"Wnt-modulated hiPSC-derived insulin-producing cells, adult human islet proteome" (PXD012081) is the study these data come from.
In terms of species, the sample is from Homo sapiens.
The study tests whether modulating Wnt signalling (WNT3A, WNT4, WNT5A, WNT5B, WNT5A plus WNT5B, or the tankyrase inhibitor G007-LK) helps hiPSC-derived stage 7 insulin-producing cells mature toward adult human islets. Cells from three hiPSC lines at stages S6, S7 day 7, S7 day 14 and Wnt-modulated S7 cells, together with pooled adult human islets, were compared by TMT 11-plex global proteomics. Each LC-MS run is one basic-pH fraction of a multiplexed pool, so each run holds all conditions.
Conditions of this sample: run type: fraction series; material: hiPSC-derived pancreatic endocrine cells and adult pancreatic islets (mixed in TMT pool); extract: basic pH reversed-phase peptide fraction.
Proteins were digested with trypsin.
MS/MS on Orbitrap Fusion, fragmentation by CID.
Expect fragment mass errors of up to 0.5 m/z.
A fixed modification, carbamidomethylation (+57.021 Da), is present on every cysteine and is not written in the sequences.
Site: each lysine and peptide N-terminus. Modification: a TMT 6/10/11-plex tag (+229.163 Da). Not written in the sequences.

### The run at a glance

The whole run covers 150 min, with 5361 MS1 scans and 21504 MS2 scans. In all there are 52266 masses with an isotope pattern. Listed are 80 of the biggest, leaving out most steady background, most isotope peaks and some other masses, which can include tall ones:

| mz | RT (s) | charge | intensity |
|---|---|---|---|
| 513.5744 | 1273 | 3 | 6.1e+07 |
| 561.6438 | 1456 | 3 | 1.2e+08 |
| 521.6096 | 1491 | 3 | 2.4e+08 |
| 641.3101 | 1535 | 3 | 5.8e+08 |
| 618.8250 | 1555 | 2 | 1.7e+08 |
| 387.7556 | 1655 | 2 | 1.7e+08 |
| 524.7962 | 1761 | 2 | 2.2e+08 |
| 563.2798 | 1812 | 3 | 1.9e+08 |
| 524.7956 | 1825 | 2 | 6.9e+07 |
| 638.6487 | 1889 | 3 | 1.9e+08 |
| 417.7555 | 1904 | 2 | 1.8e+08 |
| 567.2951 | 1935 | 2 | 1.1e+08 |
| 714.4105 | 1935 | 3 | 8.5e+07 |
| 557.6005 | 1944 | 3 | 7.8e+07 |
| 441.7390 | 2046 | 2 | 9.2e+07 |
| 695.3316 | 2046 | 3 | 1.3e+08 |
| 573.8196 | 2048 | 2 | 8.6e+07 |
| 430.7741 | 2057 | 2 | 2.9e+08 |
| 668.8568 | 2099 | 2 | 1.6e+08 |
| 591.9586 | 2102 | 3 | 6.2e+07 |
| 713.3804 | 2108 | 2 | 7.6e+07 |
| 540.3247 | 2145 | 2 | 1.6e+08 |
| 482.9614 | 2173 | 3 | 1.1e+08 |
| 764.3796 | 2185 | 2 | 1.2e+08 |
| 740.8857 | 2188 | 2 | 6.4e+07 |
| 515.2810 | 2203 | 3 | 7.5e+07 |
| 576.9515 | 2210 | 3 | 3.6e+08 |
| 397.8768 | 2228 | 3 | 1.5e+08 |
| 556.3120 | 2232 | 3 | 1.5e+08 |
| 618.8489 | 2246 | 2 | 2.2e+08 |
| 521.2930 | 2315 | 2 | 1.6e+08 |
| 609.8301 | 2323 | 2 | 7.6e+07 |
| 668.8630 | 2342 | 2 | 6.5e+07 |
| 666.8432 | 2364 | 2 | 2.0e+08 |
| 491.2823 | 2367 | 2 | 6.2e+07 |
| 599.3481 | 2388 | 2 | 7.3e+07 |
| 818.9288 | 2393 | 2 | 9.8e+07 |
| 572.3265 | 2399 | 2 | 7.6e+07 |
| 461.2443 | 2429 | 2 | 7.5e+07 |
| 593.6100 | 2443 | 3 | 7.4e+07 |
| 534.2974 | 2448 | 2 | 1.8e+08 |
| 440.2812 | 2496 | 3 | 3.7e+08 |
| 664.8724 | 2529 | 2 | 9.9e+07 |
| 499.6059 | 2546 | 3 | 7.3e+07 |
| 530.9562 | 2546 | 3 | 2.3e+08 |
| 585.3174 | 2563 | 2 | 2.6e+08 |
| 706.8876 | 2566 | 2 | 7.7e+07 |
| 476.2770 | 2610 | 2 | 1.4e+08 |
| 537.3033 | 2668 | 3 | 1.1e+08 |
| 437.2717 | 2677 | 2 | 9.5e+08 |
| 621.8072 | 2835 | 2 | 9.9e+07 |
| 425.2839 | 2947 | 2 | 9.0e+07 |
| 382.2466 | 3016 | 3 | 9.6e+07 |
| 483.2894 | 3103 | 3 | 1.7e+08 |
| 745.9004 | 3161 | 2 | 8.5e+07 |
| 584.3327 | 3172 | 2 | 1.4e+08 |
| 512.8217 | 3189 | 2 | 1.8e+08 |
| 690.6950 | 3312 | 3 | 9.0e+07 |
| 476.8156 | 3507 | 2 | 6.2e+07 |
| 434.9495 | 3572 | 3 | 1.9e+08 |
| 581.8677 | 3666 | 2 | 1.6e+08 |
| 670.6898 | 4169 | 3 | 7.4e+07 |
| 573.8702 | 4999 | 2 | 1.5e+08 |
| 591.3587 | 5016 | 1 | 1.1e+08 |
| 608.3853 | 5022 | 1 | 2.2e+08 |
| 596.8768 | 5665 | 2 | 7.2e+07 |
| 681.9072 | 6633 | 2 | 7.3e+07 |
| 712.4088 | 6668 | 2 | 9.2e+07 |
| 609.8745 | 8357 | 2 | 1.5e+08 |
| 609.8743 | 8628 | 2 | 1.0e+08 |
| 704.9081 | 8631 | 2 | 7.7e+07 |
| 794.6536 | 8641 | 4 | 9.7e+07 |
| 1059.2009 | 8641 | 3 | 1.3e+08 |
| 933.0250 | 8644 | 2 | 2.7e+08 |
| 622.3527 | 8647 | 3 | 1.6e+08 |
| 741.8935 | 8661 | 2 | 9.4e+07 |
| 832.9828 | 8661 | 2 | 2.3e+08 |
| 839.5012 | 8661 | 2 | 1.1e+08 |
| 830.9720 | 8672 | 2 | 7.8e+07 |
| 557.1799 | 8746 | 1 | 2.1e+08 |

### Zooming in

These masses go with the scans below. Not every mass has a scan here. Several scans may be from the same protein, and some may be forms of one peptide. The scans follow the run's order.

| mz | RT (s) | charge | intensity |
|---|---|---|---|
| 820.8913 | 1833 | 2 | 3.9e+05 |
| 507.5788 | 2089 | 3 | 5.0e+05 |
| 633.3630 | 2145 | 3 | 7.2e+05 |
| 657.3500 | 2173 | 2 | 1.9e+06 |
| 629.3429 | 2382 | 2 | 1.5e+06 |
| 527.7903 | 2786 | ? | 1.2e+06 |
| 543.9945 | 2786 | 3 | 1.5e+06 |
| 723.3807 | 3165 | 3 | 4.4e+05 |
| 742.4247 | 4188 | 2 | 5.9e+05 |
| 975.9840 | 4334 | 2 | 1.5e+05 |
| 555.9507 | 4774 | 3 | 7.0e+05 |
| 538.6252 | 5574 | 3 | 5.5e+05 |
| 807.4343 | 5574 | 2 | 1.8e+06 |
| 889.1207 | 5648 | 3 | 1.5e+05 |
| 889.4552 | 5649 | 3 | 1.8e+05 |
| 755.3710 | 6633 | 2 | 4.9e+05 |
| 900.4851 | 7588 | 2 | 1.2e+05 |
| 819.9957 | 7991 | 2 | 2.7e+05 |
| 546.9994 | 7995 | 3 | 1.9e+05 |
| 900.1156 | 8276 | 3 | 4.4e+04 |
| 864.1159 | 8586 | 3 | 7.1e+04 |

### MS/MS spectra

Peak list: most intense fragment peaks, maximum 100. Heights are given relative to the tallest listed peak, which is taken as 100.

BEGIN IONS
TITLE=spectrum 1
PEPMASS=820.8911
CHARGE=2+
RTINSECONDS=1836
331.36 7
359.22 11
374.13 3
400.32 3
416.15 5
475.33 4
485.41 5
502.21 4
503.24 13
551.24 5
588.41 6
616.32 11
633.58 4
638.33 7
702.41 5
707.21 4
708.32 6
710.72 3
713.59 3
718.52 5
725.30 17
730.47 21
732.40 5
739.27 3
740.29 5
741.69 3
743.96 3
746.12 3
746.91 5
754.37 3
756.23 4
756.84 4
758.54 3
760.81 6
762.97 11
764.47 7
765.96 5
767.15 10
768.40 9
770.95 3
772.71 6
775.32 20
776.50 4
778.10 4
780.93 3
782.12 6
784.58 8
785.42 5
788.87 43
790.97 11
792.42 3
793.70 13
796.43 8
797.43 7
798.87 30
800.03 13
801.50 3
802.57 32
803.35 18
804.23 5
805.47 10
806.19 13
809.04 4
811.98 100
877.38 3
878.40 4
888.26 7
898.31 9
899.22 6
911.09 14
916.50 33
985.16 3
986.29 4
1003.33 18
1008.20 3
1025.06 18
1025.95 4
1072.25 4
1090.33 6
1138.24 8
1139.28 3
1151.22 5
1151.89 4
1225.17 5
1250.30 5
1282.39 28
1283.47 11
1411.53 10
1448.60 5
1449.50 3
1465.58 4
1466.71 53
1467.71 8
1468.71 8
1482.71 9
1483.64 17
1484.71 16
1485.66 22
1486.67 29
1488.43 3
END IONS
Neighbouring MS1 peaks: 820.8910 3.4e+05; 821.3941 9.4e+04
Peptide matches: {"EGSLNSVSSCTDR": "99%"}
Fragment ions:
359.22	b1
374.13	y3-17
416.15	b2
475.33	a3
503.24	b3
551.24	y4
588.41	a4
616.32	b4
638.33	y5
702.41	a5
707.21	y6-18
708.32	y6-17
725.30	y6
730.47	b5
811.98	p-18^2
916.50	b7
1003.33	b8
1282.39	y12
1283.47	y12 M+1
1448.60	b12-18
1466.71	b12
1467.71	b12 M+1

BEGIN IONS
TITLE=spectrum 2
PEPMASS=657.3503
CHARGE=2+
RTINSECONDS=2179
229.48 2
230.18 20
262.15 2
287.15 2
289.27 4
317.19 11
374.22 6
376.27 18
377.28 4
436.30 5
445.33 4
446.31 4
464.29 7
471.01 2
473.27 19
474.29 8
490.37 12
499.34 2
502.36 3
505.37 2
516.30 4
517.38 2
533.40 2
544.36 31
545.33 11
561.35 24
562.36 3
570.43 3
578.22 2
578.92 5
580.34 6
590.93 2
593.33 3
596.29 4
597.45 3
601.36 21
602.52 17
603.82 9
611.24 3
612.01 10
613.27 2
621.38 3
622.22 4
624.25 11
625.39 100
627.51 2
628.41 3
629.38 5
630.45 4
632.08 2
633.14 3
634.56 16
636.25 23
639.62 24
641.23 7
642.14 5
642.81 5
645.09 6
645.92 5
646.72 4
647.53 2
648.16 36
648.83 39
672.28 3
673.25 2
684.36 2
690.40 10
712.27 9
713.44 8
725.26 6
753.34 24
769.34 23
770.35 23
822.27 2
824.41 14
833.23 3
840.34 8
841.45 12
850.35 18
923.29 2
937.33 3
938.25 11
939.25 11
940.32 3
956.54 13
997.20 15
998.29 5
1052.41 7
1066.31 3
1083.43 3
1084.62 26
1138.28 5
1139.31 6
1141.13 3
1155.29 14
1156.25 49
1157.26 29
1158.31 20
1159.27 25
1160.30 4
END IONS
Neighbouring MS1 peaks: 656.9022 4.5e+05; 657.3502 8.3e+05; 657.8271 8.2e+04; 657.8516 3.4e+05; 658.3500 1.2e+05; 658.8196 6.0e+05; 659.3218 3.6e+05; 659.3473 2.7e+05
Peptide matches: {"SFCEANK": "90%"}
Fragment ions:
289.27	a1
317.19	b1
376.27	y1
377.28	y1 M+1
436.30	a2
446.31	b2-18
464.29	b2
473.27	y2-17
474.29	y2-17 M+1
490.37	y2
544.36	y3-17
545.33	y3-17 M+1
561.35	y3
562.36	y3 M+1
596.29	a3
624.25	b3
648.16	p-18^2
672.28	y4-18
690.40	y4
753.34	b4
824.41	b5
850.35	y5

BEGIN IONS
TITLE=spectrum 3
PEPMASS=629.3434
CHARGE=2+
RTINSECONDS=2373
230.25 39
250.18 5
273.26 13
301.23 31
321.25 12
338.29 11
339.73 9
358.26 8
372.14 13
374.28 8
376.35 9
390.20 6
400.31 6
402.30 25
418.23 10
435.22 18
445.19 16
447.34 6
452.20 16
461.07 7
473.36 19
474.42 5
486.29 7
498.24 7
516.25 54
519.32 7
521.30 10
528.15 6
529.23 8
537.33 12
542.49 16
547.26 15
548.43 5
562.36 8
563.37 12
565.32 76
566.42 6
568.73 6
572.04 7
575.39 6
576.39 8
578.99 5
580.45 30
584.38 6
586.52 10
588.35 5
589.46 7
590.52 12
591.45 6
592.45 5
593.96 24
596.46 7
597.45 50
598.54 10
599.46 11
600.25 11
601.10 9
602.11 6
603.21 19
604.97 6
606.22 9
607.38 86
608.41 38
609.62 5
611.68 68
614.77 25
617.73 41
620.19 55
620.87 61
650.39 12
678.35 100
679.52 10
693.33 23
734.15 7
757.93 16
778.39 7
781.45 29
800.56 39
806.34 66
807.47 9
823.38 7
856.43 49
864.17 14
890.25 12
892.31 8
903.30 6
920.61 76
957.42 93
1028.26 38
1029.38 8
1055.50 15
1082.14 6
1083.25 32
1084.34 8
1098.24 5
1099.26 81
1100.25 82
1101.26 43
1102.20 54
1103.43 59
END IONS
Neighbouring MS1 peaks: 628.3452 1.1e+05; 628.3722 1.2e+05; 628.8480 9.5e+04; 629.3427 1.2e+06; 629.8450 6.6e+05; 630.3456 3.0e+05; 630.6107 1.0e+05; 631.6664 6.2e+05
Peptide matches: {"ATYIQNYR": "99%"}
Fragment ions:
273.26	a1
301.23	b1
321.25	y2-17
338.29	y2
374.28	a2
402.30	b2
435.22	y3-17
452.20	y3
537.33	a3
547.26	b3-18
548.43	b3-18 M+1
565.32	b3
566.42	b3 M+1
580.45	y4
620.19	p-18^2
678.35	b4
679.52	b4 M+1
693.33	y5
806.34	b5
807.47	b5 M+1
856.43	y6
920.61	b6
957.42	y7

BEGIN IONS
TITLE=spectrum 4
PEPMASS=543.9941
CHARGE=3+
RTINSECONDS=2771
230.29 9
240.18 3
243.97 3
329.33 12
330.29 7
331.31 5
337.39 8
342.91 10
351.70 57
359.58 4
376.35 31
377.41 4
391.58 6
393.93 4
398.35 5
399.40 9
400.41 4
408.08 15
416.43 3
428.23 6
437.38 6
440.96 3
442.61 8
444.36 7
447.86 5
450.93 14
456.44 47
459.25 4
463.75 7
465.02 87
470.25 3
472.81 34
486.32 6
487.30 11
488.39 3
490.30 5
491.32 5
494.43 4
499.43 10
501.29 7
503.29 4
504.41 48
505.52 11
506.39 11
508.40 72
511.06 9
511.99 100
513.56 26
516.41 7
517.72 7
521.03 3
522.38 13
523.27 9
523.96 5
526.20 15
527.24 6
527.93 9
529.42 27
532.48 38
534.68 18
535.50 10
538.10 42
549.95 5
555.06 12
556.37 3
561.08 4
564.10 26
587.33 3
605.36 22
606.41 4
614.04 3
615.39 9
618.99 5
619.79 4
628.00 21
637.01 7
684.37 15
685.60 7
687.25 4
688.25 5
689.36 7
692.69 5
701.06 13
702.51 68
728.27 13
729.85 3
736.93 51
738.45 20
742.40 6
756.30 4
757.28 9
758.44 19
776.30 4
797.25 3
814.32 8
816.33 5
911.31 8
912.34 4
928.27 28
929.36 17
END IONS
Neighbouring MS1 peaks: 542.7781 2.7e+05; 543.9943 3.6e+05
Peptide matches: {"RSVELNPTQK": "99%"}
Fragment ions:
351.70	y4^2 or b4^2
376.35	y1
377.41	y1 M+1
408.08	b5^2
465.02	b6^2
487.30	y2-17
488.39	y2-17 M+1
504.41	y2
505.52	y2 M+1
513.56	b7^2
538.10	p-18^3
564.10	b8^2
605.36	y3
606.41	y3 M+1
628.00	b9^2
684.37	b4-17 or y4-18
702.51	y4

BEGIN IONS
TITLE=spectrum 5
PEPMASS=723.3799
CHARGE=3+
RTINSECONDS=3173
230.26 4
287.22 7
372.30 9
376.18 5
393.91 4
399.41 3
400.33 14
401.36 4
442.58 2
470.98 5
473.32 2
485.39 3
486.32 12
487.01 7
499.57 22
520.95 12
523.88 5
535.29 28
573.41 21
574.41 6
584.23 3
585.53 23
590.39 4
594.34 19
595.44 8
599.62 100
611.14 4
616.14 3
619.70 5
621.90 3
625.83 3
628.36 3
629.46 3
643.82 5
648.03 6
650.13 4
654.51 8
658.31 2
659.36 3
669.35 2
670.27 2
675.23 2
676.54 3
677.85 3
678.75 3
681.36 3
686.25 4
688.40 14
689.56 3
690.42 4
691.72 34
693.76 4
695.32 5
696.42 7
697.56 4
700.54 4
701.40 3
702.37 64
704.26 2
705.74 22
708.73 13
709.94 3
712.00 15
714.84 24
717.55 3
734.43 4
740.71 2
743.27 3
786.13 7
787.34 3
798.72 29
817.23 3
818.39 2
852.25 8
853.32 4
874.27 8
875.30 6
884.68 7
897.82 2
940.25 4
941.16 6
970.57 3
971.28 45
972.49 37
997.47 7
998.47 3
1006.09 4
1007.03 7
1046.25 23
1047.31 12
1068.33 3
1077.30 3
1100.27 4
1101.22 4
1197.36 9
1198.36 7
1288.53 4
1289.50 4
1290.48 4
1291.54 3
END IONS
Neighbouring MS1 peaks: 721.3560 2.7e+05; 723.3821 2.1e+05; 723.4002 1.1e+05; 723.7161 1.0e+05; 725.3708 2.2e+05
Peptide matches: {"RGGGATGPGGAEPGEDTALLR": "99%"}
Fragment ions:
486.32	y9^2
499.57	b10^2
535.29	b11^2
573.41	y5
574.41	y5 M+1
599.62	b12^2
628.36	b5
688.40	y6
689.56	y6 M+1
691.72	y14^2
798.72	b16^2
817.23	y7
874.27	y8
971.28	y9
1197.36	b12
1198.36	b12 M+1

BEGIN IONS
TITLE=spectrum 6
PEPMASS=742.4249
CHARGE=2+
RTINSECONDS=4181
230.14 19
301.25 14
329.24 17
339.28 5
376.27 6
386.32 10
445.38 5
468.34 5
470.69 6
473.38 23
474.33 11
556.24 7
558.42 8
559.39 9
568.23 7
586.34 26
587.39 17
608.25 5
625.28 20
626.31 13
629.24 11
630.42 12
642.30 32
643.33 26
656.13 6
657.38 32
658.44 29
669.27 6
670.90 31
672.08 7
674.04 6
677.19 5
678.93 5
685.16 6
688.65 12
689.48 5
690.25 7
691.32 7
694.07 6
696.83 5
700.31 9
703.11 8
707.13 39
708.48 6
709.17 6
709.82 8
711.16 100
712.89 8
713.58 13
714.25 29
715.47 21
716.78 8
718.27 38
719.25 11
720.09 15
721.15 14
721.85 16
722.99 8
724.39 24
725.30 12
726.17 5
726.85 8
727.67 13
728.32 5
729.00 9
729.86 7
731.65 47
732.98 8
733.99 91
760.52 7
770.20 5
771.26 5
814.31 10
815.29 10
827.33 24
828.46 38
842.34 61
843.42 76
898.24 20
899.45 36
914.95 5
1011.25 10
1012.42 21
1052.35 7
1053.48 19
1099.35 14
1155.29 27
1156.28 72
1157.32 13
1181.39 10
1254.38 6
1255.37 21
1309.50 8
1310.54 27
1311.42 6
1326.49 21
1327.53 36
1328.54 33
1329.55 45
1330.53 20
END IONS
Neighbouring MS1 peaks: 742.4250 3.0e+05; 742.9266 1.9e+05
Peptide matches: {"VGSLAGQPLQER": "99%"}
Fragment ions:
301.25	a1
329.24	b1
386.32	b2
445.38	a3
473.38	b3
558.42	a4
568.23	b4-18
586.34	b4
625.28	y5-17
629.24	a5
642.30	y5
657.38	b5
714.25	b6
770.20	y6
827.33	y7
842.34	b7
898.24	y8
1011.25	y9
1155.29	y11
1309.50	b11

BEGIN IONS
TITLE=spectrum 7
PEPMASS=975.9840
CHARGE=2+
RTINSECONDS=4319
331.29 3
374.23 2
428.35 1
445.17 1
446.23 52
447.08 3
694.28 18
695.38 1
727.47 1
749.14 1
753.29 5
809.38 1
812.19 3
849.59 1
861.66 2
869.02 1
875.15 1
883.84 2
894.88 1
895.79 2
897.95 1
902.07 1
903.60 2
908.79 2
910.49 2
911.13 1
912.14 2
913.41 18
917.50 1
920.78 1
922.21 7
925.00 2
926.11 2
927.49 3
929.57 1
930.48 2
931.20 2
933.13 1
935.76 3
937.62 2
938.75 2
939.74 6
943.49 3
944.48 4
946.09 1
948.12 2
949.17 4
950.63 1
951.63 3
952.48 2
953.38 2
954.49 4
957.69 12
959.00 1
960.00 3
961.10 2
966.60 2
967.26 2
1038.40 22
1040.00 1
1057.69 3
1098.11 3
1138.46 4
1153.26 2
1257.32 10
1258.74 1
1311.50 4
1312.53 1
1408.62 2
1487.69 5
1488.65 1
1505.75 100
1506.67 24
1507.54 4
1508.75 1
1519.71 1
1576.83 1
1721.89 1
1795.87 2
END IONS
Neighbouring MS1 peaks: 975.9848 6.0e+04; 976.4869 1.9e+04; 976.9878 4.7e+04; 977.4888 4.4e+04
Peptide matches: {"TDPPSADAGTDYVGISR": "99%"}
Fragment ions:
331.29	b1
446.23	b2
447.08	b2 M+1
694.28	y6
695.38	y6 M+1
753.29	y15^2
913.41	b7
1038.40	y10
1257.32	b11
1311.50	y13
1312.53	y13 M+1
1487.69	y15-18
1505.75	y15
1506.67	y15 M+1

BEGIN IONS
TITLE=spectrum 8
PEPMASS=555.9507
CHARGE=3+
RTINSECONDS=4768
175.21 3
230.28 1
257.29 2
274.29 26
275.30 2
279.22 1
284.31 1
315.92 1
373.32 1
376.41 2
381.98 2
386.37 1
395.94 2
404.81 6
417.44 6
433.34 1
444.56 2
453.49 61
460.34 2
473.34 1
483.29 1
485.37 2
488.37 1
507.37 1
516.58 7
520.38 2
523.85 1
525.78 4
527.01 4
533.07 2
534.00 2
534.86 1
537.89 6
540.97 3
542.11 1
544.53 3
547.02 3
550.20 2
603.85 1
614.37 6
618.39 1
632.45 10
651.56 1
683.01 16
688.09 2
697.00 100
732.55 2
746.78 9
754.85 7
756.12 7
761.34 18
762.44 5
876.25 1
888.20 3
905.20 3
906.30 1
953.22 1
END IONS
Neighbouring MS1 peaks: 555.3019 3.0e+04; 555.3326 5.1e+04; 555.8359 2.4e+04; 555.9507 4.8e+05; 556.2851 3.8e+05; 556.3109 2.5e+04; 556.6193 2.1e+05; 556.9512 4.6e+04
Peptide matches: {"RFPCDFGPGEVR": "99%"}
Fragment ions:
175.21	y1
274.29	y2
453.49	b5^2
527.01	b6^2
614.37	y6
632.45	b9^2
697.00	b10^2
746.78	b11^2
761.34	y7
762.44	y7 M+1

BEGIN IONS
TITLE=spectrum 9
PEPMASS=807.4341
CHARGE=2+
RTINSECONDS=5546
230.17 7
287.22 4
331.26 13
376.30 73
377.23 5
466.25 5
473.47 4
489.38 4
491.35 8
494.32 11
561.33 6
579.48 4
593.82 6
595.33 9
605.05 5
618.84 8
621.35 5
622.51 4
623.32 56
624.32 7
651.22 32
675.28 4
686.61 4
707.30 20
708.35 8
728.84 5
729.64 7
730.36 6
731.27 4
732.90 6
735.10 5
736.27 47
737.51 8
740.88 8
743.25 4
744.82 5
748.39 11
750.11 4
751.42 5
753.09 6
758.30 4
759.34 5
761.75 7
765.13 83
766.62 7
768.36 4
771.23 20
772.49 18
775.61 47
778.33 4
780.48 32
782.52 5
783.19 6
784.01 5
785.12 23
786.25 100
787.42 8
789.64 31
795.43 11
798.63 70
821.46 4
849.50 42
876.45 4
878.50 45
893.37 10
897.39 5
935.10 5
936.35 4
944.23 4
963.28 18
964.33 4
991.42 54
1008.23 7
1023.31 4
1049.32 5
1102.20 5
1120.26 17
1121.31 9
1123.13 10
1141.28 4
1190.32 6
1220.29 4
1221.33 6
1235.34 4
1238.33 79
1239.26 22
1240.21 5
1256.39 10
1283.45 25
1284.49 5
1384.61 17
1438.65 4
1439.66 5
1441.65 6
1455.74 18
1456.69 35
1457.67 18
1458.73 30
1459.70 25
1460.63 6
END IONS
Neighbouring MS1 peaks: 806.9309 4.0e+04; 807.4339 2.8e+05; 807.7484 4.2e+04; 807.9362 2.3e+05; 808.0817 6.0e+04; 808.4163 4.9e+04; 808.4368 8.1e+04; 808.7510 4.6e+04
Peptide matches: {"TYELLNCDK": "99%"}
Fragment ions:
331.26	b1
376.30	y1
377.23	y1 M+1
466.25	a2
491.35	y2
494.32	b2
595.33	a3
605.05	b3-18
623.32	b3
624.32	b3 M+1
651.22	y3
736.27	b4
765.13	y4
798.63	p-18^2
849.50	b5
878.50	y5
963.28	b6
964.33	b6 M+1
991.42	y6
1120.26	y7
1121.31	y7 M+1
1238.33	b8
1239.26	b8 M+1
1283.45	y8
1284.49	y8 M+1

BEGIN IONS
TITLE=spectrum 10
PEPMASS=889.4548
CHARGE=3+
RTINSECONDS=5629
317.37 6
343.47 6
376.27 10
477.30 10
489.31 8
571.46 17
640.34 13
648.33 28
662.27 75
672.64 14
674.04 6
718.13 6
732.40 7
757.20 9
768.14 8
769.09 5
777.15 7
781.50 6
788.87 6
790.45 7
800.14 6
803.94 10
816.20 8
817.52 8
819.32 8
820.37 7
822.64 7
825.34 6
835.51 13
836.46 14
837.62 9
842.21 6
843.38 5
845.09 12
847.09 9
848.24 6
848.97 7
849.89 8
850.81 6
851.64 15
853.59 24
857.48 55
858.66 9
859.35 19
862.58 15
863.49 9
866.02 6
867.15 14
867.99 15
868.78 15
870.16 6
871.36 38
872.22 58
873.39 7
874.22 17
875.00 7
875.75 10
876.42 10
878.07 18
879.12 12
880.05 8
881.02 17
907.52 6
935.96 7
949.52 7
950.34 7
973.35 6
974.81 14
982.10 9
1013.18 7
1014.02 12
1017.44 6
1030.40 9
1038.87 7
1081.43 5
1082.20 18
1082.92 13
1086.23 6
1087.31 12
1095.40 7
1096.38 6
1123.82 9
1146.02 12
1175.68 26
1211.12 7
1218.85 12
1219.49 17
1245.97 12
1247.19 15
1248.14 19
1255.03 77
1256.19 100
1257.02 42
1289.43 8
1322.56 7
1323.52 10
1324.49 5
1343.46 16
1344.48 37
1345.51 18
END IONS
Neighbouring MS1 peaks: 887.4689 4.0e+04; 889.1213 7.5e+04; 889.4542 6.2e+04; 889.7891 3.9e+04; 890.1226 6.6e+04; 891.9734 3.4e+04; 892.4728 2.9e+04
Peptide matches: {"SWSQCSKPCGGGFQ[Deamidated]YTK": "80%", "SWSQCSKPCGGGFQYTK as its M+1 isotope": "5%"}
A deamidated peptide is hard to tell from a heavier isotope of the unmodified one.
Fragment ions (first sequence):
640.34	y3
662.27	b7^2
672.64	y10^2
718.13	b4
847.09	b11^2
851.64	y11^2
875.75	b12^2
878.07	b5
879.12	b5 M+1
973.35	y6
974.81	y13^2
1014.02	b14^2
1030.40	y7
1038.87	y14^2
1082.20	y15^2
1087.31	y8
1095.40	b15^2
1146.02	b16^2
1175.68	y16^2
1247.19	y9
1322.56	b7
1344.48	y10
1345.51	y10 M+1

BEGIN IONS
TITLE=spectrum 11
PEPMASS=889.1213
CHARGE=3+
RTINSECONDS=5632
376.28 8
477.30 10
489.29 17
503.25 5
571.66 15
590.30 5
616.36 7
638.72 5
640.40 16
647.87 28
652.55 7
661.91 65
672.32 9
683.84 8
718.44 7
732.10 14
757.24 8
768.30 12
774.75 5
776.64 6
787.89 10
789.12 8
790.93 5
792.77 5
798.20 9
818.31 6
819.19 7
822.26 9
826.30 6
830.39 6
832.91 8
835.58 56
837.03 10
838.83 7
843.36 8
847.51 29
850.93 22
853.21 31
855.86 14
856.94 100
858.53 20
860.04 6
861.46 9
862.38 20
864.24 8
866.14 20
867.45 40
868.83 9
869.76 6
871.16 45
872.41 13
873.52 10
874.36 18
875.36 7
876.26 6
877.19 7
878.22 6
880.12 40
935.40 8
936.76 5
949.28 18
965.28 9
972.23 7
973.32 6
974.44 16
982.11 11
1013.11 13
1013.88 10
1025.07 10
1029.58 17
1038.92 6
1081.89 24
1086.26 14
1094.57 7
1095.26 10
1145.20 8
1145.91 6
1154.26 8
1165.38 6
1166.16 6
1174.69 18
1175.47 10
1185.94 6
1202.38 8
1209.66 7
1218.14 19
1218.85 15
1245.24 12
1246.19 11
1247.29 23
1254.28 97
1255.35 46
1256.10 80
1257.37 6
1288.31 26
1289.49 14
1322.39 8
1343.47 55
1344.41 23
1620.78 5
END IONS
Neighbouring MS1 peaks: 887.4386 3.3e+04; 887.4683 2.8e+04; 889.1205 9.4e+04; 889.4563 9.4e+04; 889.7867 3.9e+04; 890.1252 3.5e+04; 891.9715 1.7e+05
Peptide matches: {"SWSQCSKPCGGGFQYTK": "99%"}
Fragment ions:
376.28	y1
477.30	y2
503.25	b2
590.30	b3
640.40	y3
661.91	b7^2
672.32	y10^2
718.44	b4
768.30	y4
819.19	b10^2
847.51	b11^2
850.93	y11^2
861.46	b5-17
974.44	y13^2
1029.58	y7
1081.89	y15^2
1095.26	b15^2
1166.16	y16-18^2
1343.47	y10
1344.41	y10 M+1

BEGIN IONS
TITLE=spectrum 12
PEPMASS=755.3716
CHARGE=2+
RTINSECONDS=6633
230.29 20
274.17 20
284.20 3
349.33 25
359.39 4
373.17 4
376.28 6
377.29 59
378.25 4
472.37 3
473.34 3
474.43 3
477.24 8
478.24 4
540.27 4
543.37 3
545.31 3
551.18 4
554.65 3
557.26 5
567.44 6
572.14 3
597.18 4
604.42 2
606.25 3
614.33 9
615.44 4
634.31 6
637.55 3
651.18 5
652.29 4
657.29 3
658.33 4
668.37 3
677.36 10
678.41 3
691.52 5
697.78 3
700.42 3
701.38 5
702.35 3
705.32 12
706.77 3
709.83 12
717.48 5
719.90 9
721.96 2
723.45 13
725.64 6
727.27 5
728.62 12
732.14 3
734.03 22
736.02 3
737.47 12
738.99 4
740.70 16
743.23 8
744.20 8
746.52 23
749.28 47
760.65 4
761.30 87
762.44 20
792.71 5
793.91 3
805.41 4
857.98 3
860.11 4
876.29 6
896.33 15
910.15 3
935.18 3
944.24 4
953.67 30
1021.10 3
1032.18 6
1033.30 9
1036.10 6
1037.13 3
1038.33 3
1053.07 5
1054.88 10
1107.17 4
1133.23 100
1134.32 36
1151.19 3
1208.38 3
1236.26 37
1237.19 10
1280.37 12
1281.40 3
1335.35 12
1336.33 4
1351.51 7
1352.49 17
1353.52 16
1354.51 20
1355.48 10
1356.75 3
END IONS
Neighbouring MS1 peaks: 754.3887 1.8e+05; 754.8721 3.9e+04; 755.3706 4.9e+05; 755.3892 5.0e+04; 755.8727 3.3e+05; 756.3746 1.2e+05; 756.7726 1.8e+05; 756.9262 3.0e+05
Relative to scan 8, this peptide measures about 156.10 Da lighter. Shared peaks include that scan's y2, y6 and y7.
Peptide matches: {"FPCDFGPGEVR": "99%"}
Fragment ions:
274.17	y2
349.33	a1
377.29	b1
378.25	b1 M+1
540.27	y5-17
557.26	y5
597.18	y6-17
606.25	a3
614.33	y6
615.44	y6 M+1
634.31	b3
743.23	y7-18
746.52	p-18^2
749.28	b4
761.30	y7
762.44	y7 M+1
876.29	y8
896.33	b5
1133.23	y10
1134.32	y10 M+1
1236.26	b9
1237.19	b9 M+1
1335.35	b10
1336.33	b10 M+1

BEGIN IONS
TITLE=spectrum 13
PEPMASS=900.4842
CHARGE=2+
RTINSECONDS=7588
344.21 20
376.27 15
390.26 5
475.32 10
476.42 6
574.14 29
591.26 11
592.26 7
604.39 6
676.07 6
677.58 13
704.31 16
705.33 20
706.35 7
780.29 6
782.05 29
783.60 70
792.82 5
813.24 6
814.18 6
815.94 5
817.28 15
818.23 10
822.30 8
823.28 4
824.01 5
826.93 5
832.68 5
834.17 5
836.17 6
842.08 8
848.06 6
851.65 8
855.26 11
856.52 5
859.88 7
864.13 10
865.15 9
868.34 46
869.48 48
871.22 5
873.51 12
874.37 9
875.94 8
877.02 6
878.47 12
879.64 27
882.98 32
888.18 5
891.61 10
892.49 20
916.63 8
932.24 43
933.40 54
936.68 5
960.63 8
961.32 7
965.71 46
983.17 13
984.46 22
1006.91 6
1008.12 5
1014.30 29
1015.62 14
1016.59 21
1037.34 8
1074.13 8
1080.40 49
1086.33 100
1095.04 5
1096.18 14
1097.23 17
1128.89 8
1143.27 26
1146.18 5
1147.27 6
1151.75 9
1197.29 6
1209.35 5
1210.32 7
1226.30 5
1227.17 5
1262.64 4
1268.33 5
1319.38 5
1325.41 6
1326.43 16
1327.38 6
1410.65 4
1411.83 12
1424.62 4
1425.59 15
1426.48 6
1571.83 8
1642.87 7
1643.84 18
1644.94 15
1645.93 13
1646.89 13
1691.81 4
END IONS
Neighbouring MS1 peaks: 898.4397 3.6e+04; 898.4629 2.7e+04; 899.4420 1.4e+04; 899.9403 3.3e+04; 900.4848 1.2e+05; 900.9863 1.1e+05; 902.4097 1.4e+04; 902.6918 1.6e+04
Peptide matches: {"CSNLLDYTEVK": "99%"}
Fragment ions:
376.27	y1
390.26	b1
475.32	y2
574.14	b3-17
591.26	b3
604.39	y3
704.31	b4
705.33	y4
706.35	y4 M+1
817.28	b5
868.34	y5
891.61	p-18^2
932.24	b6
983.17	y6
1325.41	b9
1410.65	y10
1424.62	b10

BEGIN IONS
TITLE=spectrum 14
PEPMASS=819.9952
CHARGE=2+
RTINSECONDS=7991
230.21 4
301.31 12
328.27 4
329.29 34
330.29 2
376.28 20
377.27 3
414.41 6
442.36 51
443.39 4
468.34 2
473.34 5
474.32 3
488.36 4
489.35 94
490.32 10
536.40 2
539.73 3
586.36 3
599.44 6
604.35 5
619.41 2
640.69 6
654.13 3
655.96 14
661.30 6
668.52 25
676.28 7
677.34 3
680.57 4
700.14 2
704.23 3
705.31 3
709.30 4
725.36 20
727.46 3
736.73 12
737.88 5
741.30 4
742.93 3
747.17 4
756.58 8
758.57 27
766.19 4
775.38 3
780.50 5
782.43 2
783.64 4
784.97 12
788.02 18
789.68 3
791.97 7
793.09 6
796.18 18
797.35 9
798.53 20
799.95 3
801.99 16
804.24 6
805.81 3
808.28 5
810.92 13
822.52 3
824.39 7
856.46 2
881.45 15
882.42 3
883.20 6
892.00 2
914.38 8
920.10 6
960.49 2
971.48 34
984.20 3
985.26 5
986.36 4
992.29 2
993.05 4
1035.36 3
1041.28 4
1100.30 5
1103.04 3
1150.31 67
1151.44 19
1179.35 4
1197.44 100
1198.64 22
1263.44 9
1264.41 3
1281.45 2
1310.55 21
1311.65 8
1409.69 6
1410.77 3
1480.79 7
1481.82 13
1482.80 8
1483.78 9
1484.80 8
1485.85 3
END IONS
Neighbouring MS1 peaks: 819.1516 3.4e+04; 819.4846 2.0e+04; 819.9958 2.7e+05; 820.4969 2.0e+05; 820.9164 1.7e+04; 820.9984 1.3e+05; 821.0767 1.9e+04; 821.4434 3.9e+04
Peptide matches: {"VLPEGVGPGDIK": "99%"}
Fragment ions:
301.31	a1
329.29	b1
376.28	y1
377.27	y1 M+1
414.41	a2
442.36	b2
443.39	b2 M+1
489.35	y2
490.32	y2 M+1
586.36	y3-18
604.35	y3
655.96	y11^2
661.30	y4
668.52	b4
725.36	b5
741.30	y5-17
758.57	y5
798.53	y6-17
810.92	p-18^2
824.39	b6
881.45	b7
882.42	b7 M+1
914.38	y7
960.49	b8-18
971.48	y8
1150.31	b10
1151.44	b10 M+1
1197.44	y10
1263.44	b11
1264.41	b11 M+1
1310.55	y11
1311.65	y11 M+1

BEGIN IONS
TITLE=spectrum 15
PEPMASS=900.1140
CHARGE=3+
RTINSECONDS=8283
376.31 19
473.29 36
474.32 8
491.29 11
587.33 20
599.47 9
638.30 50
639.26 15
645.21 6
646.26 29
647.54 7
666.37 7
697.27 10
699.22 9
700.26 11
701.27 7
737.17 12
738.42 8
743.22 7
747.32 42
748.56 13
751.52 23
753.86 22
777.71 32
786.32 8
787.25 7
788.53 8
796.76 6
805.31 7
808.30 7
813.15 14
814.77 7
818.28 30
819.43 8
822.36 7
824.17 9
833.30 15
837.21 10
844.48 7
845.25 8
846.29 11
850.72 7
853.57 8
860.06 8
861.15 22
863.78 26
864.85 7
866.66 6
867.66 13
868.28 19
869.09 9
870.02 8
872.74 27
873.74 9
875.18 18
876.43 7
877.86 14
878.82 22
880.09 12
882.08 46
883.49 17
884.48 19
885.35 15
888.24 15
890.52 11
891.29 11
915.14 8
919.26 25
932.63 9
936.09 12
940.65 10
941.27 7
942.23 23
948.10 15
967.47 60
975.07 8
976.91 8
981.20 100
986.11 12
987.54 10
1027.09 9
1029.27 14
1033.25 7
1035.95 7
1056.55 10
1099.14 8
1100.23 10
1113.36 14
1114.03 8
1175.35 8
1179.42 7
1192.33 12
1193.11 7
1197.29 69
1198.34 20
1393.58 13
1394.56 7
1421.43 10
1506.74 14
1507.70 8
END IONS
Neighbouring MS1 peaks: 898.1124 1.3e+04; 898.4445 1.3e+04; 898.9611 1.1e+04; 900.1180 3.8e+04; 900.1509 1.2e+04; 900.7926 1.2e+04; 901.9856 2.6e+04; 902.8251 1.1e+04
Peptide matches: {"ESAEPM[Oxidation]SGYPVICITACNPK": "99%"}
Fragment ions:
376.31	y1
473.29	y2
474.32	y2 M+1
587.33	y3
646.26	b4
697.27	b11^2
743.22	b5
747.32	y4
751.52	y11^2
753.86	b12^2
818.28	y5
819.43	y5 M+1
890.52	b14^2 or b6
919.26	y6
967.47	b16-18^2
1027.09	y16^2
1056.55	b17^2
1113.36	b18^2
1179.42	b9-18
1197.29	b9
1198.34	b9 M+1
1393.58	b11
1394.56	b11 M+1
1506.74	b12
1507.70	b12 M+1

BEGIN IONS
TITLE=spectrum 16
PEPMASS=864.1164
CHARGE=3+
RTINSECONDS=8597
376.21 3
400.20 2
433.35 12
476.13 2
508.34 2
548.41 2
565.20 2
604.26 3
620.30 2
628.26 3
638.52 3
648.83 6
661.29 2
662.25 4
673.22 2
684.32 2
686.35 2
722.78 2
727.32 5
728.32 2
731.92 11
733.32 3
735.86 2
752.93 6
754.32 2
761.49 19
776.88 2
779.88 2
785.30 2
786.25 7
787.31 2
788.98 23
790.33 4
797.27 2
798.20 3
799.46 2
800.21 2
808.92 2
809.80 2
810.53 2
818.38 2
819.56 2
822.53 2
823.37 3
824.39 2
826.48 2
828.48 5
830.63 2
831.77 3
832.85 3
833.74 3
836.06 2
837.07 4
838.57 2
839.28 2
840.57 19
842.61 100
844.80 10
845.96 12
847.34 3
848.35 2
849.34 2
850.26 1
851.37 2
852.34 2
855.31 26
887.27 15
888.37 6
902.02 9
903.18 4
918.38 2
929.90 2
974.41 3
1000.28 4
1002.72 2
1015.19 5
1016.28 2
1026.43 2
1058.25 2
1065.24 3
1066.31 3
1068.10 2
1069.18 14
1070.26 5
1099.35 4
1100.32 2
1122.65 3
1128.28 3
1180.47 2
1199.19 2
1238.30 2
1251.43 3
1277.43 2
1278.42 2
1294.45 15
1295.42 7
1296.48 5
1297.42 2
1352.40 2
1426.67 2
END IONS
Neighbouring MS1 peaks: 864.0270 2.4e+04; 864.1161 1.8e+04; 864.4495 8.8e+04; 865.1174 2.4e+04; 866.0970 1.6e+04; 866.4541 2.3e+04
Peptide matches: {"EAQDLGPEPQPALLLGQQEGDR": "99%"}
Fragment ions:
648.83	y12^2
731.92	y6 or b12^2
761.49	y14^2
786.25	b5
787.31	b5 M+1
788.98	y7
844.80	b14^2
902.02	y8
903.18	y8 M+1
1015.19	y9
1016.28	y9 M+1
1069.18	b8
1070.26	b8 M+1
1128.28	y10
1294.45	b10
1295.42	b10 M+1

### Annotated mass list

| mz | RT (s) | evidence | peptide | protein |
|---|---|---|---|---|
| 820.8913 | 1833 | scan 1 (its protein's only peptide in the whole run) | EGSLNSVSSCTDR | LHX5 (rests on one peptide) |
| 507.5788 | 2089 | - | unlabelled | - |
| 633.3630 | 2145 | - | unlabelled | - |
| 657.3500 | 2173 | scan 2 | SFCEANK | ADAMTS3 |
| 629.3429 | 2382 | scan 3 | ATYIQNYR | CTBS |
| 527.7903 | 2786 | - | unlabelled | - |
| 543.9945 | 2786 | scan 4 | RSVELNPTQK | RANBP2 (or a close relative) |
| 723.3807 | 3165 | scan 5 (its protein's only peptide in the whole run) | RGGGATGPGGAEPGEDTALLR | KMT2B (rests on one peptide) |
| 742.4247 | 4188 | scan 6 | VGSLAGQPLQER | APOE |
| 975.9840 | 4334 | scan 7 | TDPPSADAGTDYVGISR | FREM2 |
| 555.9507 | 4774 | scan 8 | RFPCDFGPGEVR | FREM2 |
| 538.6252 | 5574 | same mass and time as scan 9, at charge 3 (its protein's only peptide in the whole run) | TYELLNCDK | EMG1 (rests on one peptide) |
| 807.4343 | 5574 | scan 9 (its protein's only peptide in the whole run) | TYELLNCDK | EMG1 (rests on one peptide) |
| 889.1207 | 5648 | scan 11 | SWSQCSKPCGGGFQYTK | ADAMTS3 |
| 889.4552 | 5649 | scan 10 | SWSQCSKPCGGGFQ[Deamidated]YTK (uncertain) | ADAMTS3 |
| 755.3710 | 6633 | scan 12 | FPCDFGPGEVR | FREM2 |
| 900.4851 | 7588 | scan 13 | CSNLLDYTEVK | FREM2 |
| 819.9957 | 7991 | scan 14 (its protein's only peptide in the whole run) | VLPEGVGPGDIK | RFX1 (rests on one peptide) |
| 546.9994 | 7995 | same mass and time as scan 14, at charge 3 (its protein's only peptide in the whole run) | VLPEGVGPGDIK | RFX1 (rests on one peptide) |
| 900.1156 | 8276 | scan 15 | ESAEPM[Oxidation]SGYPVICITACNPK | FREM2 |
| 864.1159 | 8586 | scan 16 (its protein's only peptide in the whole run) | EAQDLGPEPQPALLLGQQEGDR | SMPD2 (rests on one peptide) |

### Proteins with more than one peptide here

- Scans 2, 10 and 11: 2 peptides of A disintegrin and metalloproteinase with thrombospondin motifs 3 (ADAMTS3, O15072). These scans cover residues 853-869 and 884-890 of its 1205 residues.
- Scans 7, 8, 12, 13 and 15: 5 peptides of FRAS1-related extracellular matrix protein 2 (FREM2, Q5SZK8). These scans cover residues 126-137, 2050-2066, 2391-2410 and 2580-2590 of its 3169 residues.